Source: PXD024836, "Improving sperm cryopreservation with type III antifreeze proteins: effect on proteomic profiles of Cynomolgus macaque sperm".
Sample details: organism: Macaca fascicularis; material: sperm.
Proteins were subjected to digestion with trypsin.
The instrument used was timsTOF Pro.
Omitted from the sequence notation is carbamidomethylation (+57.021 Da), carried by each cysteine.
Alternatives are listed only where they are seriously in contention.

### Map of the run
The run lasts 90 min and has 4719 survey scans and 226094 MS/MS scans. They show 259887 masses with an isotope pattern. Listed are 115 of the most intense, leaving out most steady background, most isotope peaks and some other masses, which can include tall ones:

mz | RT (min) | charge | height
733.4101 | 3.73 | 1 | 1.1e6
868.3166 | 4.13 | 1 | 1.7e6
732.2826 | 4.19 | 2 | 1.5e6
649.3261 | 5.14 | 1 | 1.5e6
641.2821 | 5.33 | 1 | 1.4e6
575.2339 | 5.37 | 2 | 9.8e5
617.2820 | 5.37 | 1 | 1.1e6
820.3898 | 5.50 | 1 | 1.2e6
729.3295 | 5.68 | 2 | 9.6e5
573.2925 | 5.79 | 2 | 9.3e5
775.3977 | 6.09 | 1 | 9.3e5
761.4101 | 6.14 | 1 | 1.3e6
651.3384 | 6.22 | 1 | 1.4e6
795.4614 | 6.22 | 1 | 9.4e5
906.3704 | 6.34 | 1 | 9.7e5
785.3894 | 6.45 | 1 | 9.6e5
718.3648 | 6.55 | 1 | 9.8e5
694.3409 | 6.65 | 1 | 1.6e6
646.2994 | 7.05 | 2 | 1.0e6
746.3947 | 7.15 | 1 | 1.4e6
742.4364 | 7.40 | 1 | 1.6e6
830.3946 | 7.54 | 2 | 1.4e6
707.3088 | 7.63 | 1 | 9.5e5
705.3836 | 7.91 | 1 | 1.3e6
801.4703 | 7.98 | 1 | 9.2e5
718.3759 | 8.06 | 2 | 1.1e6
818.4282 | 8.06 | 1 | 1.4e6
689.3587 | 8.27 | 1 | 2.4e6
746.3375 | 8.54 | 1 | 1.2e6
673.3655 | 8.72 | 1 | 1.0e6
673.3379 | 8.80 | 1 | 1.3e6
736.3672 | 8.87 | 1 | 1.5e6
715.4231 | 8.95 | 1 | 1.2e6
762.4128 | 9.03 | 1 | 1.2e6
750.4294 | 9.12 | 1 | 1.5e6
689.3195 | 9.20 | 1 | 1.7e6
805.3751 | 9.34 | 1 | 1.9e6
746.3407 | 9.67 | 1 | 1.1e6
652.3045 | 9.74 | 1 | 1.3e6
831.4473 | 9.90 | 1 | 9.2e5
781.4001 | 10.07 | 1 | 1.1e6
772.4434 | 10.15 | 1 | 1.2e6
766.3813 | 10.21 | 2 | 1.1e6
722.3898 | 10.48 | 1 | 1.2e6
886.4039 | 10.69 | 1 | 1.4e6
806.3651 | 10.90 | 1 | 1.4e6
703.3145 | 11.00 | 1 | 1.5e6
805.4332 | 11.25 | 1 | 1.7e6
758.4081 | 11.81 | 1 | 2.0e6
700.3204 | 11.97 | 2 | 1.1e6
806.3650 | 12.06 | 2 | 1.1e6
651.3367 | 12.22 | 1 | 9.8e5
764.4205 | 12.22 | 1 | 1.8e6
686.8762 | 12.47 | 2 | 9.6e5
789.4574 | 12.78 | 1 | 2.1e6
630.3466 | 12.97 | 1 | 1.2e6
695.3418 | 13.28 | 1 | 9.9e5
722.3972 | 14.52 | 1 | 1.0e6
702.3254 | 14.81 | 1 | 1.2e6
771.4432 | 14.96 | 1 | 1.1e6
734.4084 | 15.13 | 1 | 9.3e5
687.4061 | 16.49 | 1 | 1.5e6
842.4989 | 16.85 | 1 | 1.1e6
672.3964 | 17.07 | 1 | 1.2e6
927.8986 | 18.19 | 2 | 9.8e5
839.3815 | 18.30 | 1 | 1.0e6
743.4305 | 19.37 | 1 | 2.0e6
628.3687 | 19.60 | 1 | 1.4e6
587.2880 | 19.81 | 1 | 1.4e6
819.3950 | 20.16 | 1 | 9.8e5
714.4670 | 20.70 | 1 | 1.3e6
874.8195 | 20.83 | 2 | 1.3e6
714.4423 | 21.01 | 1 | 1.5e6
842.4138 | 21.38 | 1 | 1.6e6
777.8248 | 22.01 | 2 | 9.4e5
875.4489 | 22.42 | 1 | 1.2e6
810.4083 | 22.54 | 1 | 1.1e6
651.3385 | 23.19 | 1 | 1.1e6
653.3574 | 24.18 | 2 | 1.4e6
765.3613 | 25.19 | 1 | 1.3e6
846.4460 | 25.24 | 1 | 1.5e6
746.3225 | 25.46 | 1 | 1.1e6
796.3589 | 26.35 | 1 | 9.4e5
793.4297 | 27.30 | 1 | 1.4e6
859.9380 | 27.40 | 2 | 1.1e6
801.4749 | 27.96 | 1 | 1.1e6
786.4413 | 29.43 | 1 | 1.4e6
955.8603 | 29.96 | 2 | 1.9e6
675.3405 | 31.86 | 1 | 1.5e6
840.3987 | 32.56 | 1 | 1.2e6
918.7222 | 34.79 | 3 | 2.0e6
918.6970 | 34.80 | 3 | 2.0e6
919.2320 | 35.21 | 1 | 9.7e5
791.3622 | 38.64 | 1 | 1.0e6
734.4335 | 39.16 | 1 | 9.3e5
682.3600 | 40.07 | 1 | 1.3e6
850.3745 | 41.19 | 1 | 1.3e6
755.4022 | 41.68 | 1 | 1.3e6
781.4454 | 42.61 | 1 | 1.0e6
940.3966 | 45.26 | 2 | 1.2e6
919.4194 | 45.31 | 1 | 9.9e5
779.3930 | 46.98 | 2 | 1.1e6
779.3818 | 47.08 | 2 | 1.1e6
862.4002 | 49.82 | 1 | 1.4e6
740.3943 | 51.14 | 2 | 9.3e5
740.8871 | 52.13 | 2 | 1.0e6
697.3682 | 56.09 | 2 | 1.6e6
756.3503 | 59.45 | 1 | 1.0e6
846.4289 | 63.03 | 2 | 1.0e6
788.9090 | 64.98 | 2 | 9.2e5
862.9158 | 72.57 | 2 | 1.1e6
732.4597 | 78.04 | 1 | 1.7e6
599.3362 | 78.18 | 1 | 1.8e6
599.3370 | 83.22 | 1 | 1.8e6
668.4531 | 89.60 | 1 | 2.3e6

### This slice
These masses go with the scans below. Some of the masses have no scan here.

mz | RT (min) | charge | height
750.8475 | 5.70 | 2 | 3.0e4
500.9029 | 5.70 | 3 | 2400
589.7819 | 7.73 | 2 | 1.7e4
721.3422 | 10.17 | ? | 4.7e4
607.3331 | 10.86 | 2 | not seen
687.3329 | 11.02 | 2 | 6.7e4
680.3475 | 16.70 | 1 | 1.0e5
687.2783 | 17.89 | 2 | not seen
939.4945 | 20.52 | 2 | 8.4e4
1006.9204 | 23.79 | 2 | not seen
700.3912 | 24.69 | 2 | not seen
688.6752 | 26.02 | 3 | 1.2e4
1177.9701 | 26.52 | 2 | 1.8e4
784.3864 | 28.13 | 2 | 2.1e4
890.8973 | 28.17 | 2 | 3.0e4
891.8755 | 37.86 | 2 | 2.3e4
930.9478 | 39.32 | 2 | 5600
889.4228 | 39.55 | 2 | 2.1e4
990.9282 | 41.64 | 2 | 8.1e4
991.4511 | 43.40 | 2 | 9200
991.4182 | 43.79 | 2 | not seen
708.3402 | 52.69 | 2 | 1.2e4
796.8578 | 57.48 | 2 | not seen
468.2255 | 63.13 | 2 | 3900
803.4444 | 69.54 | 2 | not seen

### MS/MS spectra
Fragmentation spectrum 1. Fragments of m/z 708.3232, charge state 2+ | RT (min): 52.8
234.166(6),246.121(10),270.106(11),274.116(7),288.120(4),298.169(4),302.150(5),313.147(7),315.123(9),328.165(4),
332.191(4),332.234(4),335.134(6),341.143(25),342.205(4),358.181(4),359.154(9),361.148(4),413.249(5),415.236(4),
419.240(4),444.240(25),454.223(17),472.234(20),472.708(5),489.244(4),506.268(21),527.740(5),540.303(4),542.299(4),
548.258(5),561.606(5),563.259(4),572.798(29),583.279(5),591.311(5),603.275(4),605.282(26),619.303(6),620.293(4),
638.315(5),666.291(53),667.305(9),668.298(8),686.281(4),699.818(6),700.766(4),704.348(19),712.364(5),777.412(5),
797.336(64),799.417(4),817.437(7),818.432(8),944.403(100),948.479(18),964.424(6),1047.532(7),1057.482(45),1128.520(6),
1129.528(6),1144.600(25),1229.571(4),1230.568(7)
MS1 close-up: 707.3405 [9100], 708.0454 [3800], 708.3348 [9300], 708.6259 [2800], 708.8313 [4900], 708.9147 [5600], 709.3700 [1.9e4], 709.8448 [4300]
Plausible peptides:
  GETALFMCSPFR - 99%
Peak labels:
y3 419.24
y4 506.27
y5 666.29
y6 797.34
y7 944.40
y7++ 472.71
y8 1057.48
y9 1128.52
y10 1229.57
b3 288.12
b4 359.15
b5 472.23
b6 619.30
y4-NH3 489.24
b3-H2O 270.11
b4-H2O 341.14
b5-H2O 454.22
a5 444.24
a6 591.31
y9 M+1 1129.53

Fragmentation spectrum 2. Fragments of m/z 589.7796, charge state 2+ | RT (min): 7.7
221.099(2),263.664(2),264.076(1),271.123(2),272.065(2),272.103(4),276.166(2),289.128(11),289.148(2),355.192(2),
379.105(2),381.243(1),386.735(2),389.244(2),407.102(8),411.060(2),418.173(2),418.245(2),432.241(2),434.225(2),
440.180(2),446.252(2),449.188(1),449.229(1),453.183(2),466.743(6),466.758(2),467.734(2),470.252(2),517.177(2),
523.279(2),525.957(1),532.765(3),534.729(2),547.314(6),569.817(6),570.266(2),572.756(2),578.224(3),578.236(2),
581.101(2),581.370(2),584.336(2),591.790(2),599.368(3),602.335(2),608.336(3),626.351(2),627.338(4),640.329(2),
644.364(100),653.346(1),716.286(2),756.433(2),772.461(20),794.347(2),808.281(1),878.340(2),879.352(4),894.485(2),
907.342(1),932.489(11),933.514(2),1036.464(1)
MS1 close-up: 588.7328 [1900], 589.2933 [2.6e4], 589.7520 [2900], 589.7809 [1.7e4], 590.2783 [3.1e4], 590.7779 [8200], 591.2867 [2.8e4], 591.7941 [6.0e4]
Plausible peptides:
  DMCKPLSATR - 99%
Peak labels:
y2 276.17
y5 547.31
y6 644.36
y7 772.46
y7++ 386.74
y8 932.49
y8++ 466.74
b3 407.10
y6-H2O 626.35
y6-NH3 627.34
a3 379.11
int. CK 289.13

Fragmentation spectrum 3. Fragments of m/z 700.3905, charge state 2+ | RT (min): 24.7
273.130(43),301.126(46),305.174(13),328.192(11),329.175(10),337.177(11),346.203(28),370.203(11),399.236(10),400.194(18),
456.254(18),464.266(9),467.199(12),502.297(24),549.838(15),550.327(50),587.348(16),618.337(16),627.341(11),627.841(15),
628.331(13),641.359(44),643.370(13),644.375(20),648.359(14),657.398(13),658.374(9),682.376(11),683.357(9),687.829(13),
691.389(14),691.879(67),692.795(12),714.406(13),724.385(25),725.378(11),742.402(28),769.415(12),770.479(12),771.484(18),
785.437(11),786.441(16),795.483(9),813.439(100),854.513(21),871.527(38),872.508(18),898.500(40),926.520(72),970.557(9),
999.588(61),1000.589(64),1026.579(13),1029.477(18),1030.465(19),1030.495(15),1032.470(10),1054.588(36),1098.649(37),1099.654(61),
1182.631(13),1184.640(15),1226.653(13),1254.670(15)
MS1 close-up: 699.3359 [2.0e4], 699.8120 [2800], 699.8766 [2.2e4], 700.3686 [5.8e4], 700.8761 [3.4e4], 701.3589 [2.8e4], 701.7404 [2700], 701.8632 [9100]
Plausible peptides:
  RIELETALQQAK - 98%
Peak labels:
y3 346.20
y5 587.35
y6 658.37
b3 399.24
b5 641.36
b6 742.40
b7 813.44
b8 926.52
b9 1054.59
b10 1182.63
b11++ 627.34
y3-H2O 328.19
y3-NH3 329.18
y4-H2O 456.25
y11-NH3 1226.65
b6-H2O 724.39
b6-NH3 725.38
b11-H2O++ 618.34
a6 714.41
a9 1026.58
prec-H2O++ 691.39
prec-NH3++ 691.88
int. LQQ 370.20
b11++ M+1 627.84
Likely interfering peptide: NWVQTLRPVSAK, charge 2, m/z 699.89; its peaks: b2 301.13, b3 400.19, y6 657.40, y7 770.48, y8 871.53, y9 999.59, y10 1098.65

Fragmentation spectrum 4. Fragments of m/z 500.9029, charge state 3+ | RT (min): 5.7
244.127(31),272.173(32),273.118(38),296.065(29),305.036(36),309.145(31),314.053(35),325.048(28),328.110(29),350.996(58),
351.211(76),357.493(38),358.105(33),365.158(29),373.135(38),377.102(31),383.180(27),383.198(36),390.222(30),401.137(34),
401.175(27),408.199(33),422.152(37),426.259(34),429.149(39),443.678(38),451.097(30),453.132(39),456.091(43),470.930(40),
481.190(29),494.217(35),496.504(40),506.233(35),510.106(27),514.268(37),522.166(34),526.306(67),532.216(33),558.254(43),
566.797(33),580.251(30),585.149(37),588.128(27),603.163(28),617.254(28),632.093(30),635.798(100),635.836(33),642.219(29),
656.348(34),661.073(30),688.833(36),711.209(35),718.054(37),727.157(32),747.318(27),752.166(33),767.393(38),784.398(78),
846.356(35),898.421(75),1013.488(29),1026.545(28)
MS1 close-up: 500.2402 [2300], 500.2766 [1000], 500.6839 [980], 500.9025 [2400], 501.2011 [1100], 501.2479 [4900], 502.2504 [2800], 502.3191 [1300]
Plausible peptides:
  MVDEKDQETLHR - 90%
Peak labels:
y4 526.31
y7 898.42
y10++ 635.80
b7 846.36
y6-H2O++ 383.20

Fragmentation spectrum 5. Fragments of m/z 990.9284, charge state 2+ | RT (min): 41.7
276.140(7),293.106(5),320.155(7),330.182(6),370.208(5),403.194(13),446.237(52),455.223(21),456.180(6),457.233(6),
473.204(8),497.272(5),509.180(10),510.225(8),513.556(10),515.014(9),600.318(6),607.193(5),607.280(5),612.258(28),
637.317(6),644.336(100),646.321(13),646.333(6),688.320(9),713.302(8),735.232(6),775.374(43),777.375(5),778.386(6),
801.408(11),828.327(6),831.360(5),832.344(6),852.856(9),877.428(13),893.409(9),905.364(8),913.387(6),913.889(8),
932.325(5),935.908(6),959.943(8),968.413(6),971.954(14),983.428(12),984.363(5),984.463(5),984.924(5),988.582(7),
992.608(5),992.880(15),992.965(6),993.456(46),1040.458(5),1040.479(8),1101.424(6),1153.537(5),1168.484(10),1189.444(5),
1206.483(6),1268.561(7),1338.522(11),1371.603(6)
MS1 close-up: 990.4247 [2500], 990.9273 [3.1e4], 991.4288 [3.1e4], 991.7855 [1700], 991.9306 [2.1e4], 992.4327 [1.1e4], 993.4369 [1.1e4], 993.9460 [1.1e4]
Plausible peptides:
  VGYYETDNYTMPTPAMK - 90%
Peak labels:
y4 446.24
y6 644.34
y7 775.37
y10 1153.54
y11 1268.56
y14++ 831.36
b3 320.16
b5 612.26
b6 713.30
b7 828.33
b10 1206.48
b10-NH3 1189.44
int. YETD 509.18

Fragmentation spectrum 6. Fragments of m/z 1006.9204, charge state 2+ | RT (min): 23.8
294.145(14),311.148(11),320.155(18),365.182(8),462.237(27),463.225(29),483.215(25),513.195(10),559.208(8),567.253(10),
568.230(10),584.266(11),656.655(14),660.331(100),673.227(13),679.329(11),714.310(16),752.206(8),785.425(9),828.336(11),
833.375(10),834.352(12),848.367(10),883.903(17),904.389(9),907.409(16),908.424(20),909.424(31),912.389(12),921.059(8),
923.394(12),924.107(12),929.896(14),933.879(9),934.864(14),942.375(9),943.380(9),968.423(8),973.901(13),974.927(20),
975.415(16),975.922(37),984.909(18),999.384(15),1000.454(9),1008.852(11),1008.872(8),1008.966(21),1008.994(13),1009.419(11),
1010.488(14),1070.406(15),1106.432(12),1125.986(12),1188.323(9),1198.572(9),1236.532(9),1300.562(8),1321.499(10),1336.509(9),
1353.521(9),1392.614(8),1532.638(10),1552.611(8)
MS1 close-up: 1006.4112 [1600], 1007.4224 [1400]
Relative to scan 5, this peptide measures about 31.98 Da heavier. Recurring here: that scan's b3 and b7. Shifted by that mass: that scan's y11 to 1300.56.
Plausible peptides:
  VGYYETDNYTM[+15.9949]PTPAM[+15.9949]K - 99%
Peak labels:
y2 294.15
y3 365.18
y4 462.24
y6 660.33
y8 908.42
y11 1300.56
b3 320.16
b4 483.22
b7 828.34
b8 942.38
b11 1353.52
y10-H2O++ 584.27
b11-NH3 1336.51
prec-CH4SO++ 974.93
int. GYYE 513.20
b8 M+1 943.38

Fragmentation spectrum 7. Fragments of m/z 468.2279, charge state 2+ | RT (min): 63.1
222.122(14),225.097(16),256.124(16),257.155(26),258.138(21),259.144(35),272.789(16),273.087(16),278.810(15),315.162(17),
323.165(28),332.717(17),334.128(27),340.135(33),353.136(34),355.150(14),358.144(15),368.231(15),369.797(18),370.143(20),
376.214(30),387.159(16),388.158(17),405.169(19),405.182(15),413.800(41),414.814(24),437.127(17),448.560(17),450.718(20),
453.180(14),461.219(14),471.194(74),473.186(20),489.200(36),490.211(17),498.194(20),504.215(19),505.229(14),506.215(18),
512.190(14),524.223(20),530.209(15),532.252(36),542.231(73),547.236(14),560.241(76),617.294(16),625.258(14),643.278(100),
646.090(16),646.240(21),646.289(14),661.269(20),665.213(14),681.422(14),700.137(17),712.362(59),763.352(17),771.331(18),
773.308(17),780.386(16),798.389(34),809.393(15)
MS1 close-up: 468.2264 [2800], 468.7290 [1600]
Plausible peptides:
  HSYTATQK - 90%
Peak labels:
y3 376.21
y7 798.39
b2 225.10
b3 388.16
b4 489.20
b5 560.24
y2-NH3 258.14
y7-H2O 780.39
b3-H2O 370.14
b4-H2O 471.19
b5-H2O 542.23
b6-H2O 643.28
b7-H2O 771.33

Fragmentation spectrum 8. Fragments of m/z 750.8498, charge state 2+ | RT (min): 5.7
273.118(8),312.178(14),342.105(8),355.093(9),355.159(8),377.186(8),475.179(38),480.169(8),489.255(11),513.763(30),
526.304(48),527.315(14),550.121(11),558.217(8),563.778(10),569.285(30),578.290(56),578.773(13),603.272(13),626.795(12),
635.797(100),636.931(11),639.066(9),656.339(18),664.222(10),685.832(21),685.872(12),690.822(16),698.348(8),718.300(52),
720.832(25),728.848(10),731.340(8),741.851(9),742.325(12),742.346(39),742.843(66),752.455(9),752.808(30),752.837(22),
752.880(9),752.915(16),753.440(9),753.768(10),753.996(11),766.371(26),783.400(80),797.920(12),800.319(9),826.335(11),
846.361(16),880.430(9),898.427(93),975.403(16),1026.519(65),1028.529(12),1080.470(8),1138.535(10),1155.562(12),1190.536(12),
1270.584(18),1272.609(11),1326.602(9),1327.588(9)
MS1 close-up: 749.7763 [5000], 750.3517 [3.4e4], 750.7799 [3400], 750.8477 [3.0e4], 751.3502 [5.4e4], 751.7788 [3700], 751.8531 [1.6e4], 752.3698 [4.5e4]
The same neutral mass as scan 4, at another charge and at about the same time. The peaks in common include that scan's b7, y4, y7 and y10++.
Plausible peptides:
  MVDEKDQETLHR - 99%
Peak labels:
y2 312.18
y4 526.30
y6 783.40
y7 898.43
y8 1026.52
y8++ 513.76
y9 1155.56
y9++ 578.29
y10 1270.58
y10++ 635.80
b4 475.18
b5 603.27
b6 718.30
b7 846.36
b8 975.40
b11 1326.60
y6-NH3 766.37
y7-H2O 880.43
y9-NH3 1138.54
y9-H2O++ 569.29
y10-H2O++ 626.80
prec-H2O++ 741.85
prec-NH3++ 742.35
prec-NH3++ M+1 742.84

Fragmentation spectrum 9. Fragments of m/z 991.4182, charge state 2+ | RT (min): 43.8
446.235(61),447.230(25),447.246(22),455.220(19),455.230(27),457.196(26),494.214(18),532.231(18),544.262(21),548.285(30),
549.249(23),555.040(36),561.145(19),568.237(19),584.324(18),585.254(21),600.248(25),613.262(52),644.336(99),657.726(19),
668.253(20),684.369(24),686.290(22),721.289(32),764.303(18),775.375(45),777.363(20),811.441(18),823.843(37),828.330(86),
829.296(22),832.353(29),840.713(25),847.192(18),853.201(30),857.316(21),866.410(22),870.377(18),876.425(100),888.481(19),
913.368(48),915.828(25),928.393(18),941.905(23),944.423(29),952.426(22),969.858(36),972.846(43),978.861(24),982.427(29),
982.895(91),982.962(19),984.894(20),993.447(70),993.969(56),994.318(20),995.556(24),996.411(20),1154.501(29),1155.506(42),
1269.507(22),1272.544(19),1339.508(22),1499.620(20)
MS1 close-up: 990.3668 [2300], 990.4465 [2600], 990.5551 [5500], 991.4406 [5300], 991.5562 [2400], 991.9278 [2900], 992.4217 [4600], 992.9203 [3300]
Compared with scan 5, the neutral mass is about 0.98 Da heavier. Shared peaks include that scan's b7, y4, y6 and y7. Moved by the same mass: scan 5's y10 to 1154.50.
Plausible peptides:
  VGYYETDN[+0.9840]YTMPTPAMK - 85%
  anything else - 15%
Peak labels:
y4 446.24
y6 644.34
y7 775.38
y8 876.43
y10 1154.50
y13 1499.62
y15++ 913.37
b7 828.33
prec-H2O++ 982.43
prec-NH3++ 982.90

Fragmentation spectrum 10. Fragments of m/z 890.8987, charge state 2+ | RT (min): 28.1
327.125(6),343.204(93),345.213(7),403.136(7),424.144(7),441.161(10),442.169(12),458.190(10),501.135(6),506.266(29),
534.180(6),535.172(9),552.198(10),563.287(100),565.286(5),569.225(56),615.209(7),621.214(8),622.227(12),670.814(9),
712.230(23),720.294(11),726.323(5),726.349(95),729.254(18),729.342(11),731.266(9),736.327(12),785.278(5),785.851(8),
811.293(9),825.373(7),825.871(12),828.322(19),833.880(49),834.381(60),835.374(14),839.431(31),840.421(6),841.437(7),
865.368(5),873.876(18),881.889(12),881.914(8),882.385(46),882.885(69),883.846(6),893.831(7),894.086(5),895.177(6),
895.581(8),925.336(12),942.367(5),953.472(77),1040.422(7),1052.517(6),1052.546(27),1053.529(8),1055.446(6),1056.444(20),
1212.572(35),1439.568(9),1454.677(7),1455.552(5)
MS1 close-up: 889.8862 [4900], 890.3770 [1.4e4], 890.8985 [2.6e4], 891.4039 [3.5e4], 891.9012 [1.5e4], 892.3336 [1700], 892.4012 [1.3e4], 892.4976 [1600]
Plausible peptides:
  NPDNQCVNIYGYPAR - 99%
Peak labels:
y3 343.20
y4 506.27
y5 563.29
y6 726.35
y7 839.43
y8 953.47
y9 1052.55
y10 1212.57
y11++ 670.81
y12 1454.68
y14++ 833.88
b3 327.13
b5 569.23
b6 729.25
b7 828.32
b8 942.37
b9 1055.45
b4-NH3 424.14
b5-NH3 552.20
b6-NH3 712.23
b7-NH3 811.29
b8-NH3 925.34
prec-H2O++ 881.89
prec-NH3++ 882.39
int. NQC 403.14
int. PDNQC 615.21
y14++ M+1 834.38
prec-NH3++ M+1 882.89

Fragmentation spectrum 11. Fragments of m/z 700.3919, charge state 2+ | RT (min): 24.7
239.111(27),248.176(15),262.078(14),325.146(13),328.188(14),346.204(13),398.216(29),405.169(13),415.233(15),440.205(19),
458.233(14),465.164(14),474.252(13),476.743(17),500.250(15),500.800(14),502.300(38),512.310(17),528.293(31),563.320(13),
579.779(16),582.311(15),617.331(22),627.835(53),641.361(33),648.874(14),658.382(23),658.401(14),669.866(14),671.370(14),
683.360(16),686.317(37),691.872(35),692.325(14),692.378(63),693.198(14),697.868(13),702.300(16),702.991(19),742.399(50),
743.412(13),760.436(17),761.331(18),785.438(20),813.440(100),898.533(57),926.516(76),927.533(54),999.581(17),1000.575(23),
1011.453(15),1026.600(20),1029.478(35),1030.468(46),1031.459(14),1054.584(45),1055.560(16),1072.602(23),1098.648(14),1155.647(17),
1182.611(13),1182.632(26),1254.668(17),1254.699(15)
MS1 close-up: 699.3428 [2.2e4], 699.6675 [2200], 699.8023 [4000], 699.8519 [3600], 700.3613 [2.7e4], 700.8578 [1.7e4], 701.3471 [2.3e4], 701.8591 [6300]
Same precursor as scan 3 and at about the same time. Shared peaks include scan 3's b5, b6, b7, b8, b9, b10, y3 and y6.
Plausible peptides:
  RIELETALQQAK - 99%
Peak labels:
y3 346.20
y4 474.25
y6 658.38
b4 512.31
b5 641.36
b6 742.40
b7 813.44
b8 926.52
b9 1054.58
b10 1182.63
b7-H2O++ 398.22
a7 785.44
prec-NH3++ 691.87

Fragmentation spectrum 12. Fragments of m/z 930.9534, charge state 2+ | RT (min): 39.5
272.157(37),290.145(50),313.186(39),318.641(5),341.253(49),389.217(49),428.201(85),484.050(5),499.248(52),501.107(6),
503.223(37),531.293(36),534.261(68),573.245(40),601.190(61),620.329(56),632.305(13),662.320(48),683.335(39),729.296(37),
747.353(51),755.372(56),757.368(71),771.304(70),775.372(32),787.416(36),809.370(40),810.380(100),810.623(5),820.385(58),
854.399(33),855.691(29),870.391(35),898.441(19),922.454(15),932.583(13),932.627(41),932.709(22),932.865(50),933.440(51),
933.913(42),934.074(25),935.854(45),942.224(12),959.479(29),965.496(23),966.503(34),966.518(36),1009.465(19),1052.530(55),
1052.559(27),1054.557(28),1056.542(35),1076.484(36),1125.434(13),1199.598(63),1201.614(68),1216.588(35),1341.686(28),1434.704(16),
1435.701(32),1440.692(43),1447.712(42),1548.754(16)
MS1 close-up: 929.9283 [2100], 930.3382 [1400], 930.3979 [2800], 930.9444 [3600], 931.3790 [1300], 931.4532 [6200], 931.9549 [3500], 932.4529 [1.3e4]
Plausible peptides:
  IQADAYFSPIHSQLDR - 99%
Peak labels:
y2 290.15
y4 531.29
y6 755.37
y9 1052.56
y10 1199.60
y13 1548.75
y14++ 810.38
b3 313.19
b5 499.25
b6 662.32
b7 809.37
b13-H2O 1440.69
prec-NH3++ 922.45

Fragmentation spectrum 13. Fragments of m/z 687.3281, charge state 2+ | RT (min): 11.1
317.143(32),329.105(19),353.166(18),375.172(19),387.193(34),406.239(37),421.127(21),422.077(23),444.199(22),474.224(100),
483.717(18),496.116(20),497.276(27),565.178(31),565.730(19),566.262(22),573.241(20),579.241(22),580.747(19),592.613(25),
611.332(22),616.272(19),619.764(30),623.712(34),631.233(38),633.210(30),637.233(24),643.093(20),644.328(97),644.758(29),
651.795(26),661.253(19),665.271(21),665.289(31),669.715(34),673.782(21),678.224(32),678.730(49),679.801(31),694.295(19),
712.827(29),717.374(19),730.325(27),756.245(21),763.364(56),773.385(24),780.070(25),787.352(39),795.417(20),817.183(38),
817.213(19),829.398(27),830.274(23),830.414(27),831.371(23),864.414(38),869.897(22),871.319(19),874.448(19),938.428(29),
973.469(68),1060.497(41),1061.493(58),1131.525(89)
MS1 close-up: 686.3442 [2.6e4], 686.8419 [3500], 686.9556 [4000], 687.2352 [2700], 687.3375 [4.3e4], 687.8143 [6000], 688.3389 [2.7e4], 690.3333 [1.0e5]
Plausible peptides:
  ELASGSGQGLSPDR - 99%
Peak labels:
y3 387.19
y4 474.22
y6 644.33
y8 829.40
y10 973.47
y11 1060.50
y12 1131.53
y12++ 566.26
b8 730.33
b9 787.35

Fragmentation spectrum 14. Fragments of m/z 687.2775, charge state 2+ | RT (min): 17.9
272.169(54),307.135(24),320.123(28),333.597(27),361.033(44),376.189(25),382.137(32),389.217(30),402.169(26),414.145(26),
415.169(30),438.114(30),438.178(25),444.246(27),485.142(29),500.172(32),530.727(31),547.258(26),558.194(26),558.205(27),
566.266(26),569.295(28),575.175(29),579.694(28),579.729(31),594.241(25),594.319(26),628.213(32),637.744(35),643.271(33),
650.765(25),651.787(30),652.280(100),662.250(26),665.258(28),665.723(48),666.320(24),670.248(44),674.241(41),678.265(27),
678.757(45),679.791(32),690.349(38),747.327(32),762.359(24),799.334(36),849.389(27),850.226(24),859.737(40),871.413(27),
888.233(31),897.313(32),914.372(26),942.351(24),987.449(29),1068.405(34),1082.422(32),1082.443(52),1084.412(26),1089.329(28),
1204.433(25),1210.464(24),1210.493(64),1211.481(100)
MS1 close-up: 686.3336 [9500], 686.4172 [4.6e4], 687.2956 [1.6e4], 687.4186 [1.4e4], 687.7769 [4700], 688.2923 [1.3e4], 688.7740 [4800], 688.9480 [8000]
Plausible peptides:
  YQQ[-17.0265]GDFGYCPR - 40%
  YQ[-17.0265]QGDFGYCPR - 30%
  anything else - 30%
Peak labels for the leading candidate:
y2 272.17
y5 652.28
y7 914.37
y9 1082.42
b8 942.35
y3-NH3 415.17
prec-H2O++ 678.27
prec-NH3++ 678.76
int. GDF 320.12

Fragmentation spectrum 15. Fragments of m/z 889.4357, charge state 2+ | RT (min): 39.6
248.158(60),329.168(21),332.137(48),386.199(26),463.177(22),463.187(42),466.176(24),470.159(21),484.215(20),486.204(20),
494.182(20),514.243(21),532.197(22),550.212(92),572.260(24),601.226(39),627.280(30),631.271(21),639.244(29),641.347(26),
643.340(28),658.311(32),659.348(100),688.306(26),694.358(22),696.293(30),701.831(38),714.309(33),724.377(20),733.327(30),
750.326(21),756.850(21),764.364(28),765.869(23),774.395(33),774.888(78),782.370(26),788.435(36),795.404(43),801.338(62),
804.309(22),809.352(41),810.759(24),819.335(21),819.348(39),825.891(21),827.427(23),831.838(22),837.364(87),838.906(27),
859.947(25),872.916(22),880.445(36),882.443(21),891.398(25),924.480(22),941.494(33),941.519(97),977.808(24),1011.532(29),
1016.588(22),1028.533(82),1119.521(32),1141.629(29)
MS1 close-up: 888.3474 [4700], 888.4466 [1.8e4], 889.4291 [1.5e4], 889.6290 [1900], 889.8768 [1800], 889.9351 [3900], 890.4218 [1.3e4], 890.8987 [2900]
Plausible peptides:
  TETMSSLSPGKPWQTK - 99%
Peak labels:
y2 248.16
y5 659.35
y8 941.52
y9 1028.53
y10 1141.63
y14++ 774.40
y15++ 838.91
b3 332.14
b4 463.19
b5 550.21
b7 750.33
b8 837.36
b11 1119.52
b13++ 701.83
b14++ 765.87
y5-H2O 641.35
y7-NH3 827.43
y8-NH3 924.48
y9-NH3 1011.53
b5-H2O 532.20
b8-H2O 819.35
b14-H2O++ 756.85
prec-H2O++ 880.45
int. PGKPWQ 694.36

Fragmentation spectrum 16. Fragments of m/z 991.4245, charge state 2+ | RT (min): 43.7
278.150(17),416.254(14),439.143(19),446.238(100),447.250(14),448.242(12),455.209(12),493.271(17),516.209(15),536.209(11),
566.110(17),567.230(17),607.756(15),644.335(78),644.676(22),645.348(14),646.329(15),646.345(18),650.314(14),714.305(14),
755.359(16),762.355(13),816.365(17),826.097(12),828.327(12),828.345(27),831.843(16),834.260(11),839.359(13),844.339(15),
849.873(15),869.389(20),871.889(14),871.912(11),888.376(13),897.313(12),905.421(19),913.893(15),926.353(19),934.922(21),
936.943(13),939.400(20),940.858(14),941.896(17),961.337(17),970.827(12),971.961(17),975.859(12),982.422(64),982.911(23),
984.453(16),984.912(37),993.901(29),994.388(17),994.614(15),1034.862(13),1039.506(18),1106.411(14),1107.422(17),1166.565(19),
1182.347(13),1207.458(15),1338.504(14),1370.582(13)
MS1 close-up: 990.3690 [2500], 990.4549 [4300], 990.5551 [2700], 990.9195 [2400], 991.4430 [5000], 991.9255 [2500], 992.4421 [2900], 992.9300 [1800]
Same precursor as scan 9 and at about the same time. Shared peaks include that scan's b7, y4 and y6.
Plausible peptides:
  VGYYETDN[+0.9840]YTMPTPAMK - 95%
Peak labels:
y2 278.15
y4 446.24
y6 644.34
y12 1370.58
y14++ 831.84
y16++ 941.90
b7 828.35
b9 1106.41
b10 1207.46
b11 1338.50
prec-H2O++ 982.42
prec-NH3++ 982.91
b9 M+1 1107.42

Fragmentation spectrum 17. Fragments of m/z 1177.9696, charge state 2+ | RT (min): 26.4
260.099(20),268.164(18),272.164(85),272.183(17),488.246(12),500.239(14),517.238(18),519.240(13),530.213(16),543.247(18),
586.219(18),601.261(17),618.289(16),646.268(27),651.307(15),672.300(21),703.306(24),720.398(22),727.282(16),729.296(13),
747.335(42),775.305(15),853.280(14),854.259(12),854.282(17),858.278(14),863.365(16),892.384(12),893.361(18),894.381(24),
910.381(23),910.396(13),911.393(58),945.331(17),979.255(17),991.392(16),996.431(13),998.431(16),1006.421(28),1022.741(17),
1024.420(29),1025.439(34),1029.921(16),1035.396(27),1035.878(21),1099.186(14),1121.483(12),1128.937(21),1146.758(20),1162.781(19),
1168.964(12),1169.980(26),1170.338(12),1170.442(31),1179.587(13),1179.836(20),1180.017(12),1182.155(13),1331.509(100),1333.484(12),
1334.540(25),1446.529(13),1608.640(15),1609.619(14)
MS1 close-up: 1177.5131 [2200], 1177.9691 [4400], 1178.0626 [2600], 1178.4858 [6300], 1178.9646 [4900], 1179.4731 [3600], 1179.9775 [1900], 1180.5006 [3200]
Plausible peptides:
  VSVCAETYNPDEEEEDTDPR - 90%
Peak labels:
y4 488.25
y11 1331.51
y13 1608.64
y17++ 1035.40
b5 517.24
b7 747.34
b8 910.40
b9 1024.42
b10 1121.48
b3-H2O 268.16
b8-H2O 892.38
b9-H2O 1006.42
prec-H2O++ 1168.96

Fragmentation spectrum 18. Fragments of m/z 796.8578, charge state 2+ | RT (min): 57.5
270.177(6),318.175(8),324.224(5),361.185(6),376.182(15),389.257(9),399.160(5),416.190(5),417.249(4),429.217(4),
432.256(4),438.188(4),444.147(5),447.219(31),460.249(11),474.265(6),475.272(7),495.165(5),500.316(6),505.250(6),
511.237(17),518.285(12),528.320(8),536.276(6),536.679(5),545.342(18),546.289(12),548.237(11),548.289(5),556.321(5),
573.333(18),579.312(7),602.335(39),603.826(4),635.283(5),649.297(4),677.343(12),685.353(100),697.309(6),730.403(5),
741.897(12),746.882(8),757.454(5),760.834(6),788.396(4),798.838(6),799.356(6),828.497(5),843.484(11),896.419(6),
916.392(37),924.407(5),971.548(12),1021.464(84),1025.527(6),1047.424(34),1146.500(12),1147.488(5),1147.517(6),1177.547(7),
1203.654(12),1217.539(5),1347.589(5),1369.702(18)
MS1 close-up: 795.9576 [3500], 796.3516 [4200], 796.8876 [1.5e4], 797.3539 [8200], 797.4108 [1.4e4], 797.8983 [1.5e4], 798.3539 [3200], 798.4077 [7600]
Plausible peptides:
  FVEAVMGYCDVFR - 90%
Peak labels:
y4 536.28
y7 916.39
y8 1047.42
y9 1146.50
y10 1217.54
b3 376.18
b4 447.22
b5 546.29
b6 677.34
b4-H2O 429.22
Likely interfering peptide: GVLFGVPGAFTPGCSK, charge 2, m/z 797.40; its peaks: b4 417.25, b5 474.27, b6 573.33, y6 649.30, y10 1021.46

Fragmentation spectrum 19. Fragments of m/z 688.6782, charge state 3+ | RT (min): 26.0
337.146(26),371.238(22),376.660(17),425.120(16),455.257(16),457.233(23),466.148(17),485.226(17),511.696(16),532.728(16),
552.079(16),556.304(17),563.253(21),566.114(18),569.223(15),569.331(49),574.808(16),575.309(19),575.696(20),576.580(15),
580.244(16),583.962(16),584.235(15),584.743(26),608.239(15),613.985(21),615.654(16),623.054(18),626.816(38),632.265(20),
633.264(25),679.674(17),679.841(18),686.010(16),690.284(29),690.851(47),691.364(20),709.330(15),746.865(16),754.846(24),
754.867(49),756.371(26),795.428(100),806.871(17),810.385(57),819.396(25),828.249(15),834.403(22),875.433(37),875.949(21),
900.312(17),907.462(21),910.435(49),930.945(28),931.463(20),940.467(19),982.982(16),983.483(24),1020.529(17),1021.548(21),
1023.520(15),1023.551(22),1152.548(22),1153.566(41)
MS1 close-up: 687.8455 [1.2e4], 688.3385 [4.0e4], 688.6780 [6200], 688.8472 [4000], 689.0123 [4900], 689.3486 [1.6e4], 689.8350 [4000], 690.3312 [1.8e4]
Plausible peptides:
  VSQLQEQVELDQNHLQR - 90%
Peak labels:
y7 910.44
y8 1023.52
y9 1152.55
y12++ 754.87
y14++ 875.43
y14+++ 583.96
y16++ 982.98
b5 556.30
y13-NH3++ 810.39
y15-NH3++ 930.95
int. SQLQ 457.23
int. QEQV 485.23
y16++ M+1 983.48

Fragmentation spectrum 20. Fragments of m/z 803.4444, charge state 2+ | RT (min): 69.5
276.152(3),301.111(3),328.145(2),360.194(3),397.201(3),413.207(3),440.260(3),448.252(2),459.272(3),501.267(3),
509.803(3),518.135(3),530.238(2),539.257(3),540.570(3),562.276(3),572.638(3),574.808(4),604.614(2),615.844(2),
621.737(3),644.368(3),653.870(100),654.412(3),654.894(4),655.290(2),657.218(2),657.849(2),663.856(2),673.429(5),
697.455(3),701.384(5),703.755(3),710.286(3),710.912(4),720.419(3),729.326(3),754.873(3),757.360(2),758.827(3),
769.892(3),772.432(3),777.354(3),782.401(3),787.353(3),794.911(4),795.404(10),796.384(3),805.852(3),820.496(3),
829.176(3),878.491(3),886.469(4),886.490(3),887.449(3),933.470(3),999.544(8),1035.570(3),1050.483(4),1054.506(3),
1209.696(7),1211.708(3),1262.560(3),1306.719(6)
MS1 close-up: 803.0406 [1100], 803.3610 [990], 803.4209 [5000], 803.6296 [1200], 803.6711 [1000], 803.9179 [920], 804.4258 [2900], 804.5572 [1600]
Plausible peptides:
  EGLPPILNALEVQGR - 99%
Peak labels:
y3 360.19
y4 459.27
y6 701.38
y7 772.43
y8 886.47
y9 999.54
y11 1209.70
y12 1306.72
y12++ 653.87
b4 397.20
b7 720.42

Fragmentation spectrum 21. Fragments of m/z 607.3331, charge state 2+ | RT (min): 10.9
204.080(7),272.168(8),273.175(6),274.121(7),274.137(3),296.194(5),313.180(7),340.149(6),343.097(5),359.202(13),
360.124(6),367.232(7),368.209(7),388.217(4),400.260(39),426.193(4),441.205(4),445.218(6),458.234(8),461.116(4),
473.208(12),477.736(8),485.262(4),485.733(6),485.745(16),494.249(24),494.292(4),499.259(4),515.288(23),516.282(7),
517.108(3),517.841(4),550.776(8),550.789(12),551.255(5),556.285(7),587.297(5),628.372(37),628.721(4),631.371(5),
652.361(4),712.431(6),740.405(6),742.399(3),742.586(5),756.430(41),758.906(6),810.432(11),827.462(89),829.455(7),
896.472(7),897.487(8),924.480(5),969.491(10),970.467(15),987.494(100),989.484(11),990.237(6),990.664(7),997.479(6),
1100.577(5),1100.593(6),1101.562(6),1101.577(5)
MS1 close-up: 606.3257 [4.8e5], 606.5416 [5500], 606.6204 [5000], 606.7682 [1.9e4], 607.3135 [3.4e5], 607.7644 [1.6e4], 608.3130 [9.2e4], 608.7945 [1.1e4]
Plausible peptides:
  LLCAQIDKPR - 99%
Peak labels:
y2 272.17
y3 400.26
y4 515.29
y5 628.37
y6 756.43
y7 827.46
y8 987.49
y8++ 494.25
y9 1100.59
y9++ 550.79
b4 458.23
y7-NH3 810.43
y8-H2O 969.49
y8-NH3 970.47
y8-NH3++ 485.75
b8-H2O 924.48
a3 359.20
int. LC 274.12
int. AQI 313.18

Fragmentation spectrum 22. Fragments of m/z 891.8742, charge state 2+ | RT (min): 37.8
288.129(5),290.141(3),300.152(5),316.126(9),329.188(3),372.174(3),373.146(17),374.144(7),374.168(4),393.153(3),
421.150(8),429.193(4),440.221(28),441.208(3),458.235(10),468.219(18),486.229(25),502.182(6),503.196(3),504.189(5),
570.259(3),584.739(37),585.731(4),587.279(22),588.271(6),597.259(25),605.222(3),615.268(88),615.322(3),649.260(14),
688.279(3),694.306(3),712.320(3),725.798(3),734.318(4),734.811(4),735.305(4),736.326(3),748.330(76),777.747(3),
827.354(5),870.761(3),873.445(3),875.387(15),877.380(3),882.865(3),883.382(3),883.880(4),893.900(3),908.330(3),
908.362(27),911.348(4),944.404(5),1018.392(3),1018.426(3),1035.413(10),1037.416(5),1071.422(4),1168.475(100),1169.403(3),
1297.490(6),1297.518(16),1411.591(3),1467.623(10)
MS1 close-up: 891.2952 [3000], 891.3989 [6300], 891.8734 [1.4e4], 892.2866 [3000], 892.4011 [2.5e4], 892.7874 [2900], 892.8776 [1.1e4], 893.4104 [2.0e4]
Plausible peptides:
  EWGLEPYCPSTCQR - 99%
Peak labels:
y6 748.33
y7 908.36
y8 1071.42
y9 1168.48
y9++ 584.74
y10 1297.52
y10++ 649.26
y12 1467.62
y12++ 734.32
y13++ 827.35
b2 316.13
b3 373.15
b4 486.23
b5 615.27
b6 712.32
b7 875.39
b8 1035.41
y12-NH3++ 725.80
b4-H2O 468.22
b5-H2O 597.26
b6-H2O 694.31
a2 288.13
a4 458.24
a5 587.28
prec-H2O++ 882.87
int. GLE 300.15
int. PYC 421.15

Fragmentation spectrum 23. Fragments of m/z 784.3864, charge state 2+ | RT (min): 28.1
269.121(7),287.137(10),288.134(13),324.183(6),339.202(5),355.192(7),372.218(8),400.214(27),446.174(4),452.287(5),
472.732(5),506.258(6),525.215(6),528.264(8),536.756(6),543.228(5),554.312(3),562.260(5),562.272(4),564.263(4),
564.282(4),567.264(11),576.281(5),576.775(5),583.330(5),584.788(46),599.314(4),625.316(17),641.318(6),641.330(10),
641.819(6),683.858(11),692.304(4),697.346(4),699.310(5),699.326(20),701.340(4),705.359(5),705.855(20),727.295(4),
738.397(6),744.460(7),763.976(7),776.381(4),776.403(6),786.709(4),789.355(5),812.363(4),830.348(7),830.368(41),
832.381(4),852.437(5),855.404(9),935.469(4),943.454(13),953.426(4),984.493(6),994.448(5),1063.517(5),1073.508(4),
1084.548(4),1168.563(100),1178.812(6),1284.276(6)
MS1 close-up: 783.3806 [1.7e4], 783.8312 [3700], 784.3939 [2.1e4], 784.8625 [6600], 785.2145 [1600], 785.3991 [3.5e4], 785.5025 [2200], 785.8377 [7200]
Plausible peptides:
  SAQLPQIMHGCGIR - 99%
Peak labels:
y5 562.27
y6 699.33
y7 830.37
y8 943.45
y10 1168.56
y10++ 584.79
y11++ 641.33
y12++ 705.36
b3 287.14
b4 400.21
b6 625.32
b7 738.40
b10 1063.52
b13++ 697.35
y10-NH3++ 576.28
b3-H2O 269.12
b8-NH3 852.44
int. QLP 339.20
int. LPQI 452.29

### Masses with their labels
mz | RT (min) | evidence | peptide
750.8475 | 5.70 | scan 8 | MVDEKDQETLHR
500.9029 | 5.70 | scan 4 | MVDEKDQETLHR
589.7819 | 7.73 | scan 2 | DMCKPLSATR
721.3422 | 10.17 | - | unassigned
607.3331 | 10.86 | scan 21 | LLCAQIDKPR
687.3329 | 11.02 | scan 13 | ELASGSGQGLSPDR
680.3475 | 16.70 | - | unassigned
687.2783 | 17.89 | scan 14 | YQQ[-17.0265]GDFGYCPR (only a guess)
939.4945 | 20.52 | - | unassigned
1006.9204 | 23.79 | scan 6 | VGYYETDNYTM[+15.9949]PTPAM[+15.9949]K
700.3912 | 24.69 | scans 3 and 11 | RIELETALQQAK
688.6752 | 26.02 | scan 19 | VSQLQEQVELDQNHLQR
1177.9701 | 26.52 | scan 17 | VSVCAETYNPDEEEEDTDPR
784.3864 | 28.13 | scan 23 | SAQLPQIMHGCGIR
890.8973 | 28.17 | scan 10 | NPDNQCVNIYGYPAR
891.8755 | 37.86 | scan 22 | EWGLEPYCPSTCQR
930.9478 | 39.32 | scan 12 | IQADAYFSPIHSQLDR
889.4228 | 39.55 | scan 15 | TETMSSLSPGKPWQTK
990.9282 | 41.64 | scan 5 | VGYYETDNYTMPTPAMK
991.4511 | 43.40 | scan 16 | VGYYETDN[+0.9840]YTMPTPAMK
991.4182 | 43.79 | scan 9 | VGYYETDN[+0.9840]YTMPTPAMK
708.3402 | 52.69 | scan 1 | GETALFMCSPFR
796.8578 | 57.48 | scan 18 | FVEAVMGYCDVFR
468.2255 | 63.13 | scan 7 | HSYTATQK
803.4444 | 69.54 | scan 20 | EGLPPILNALEVQGR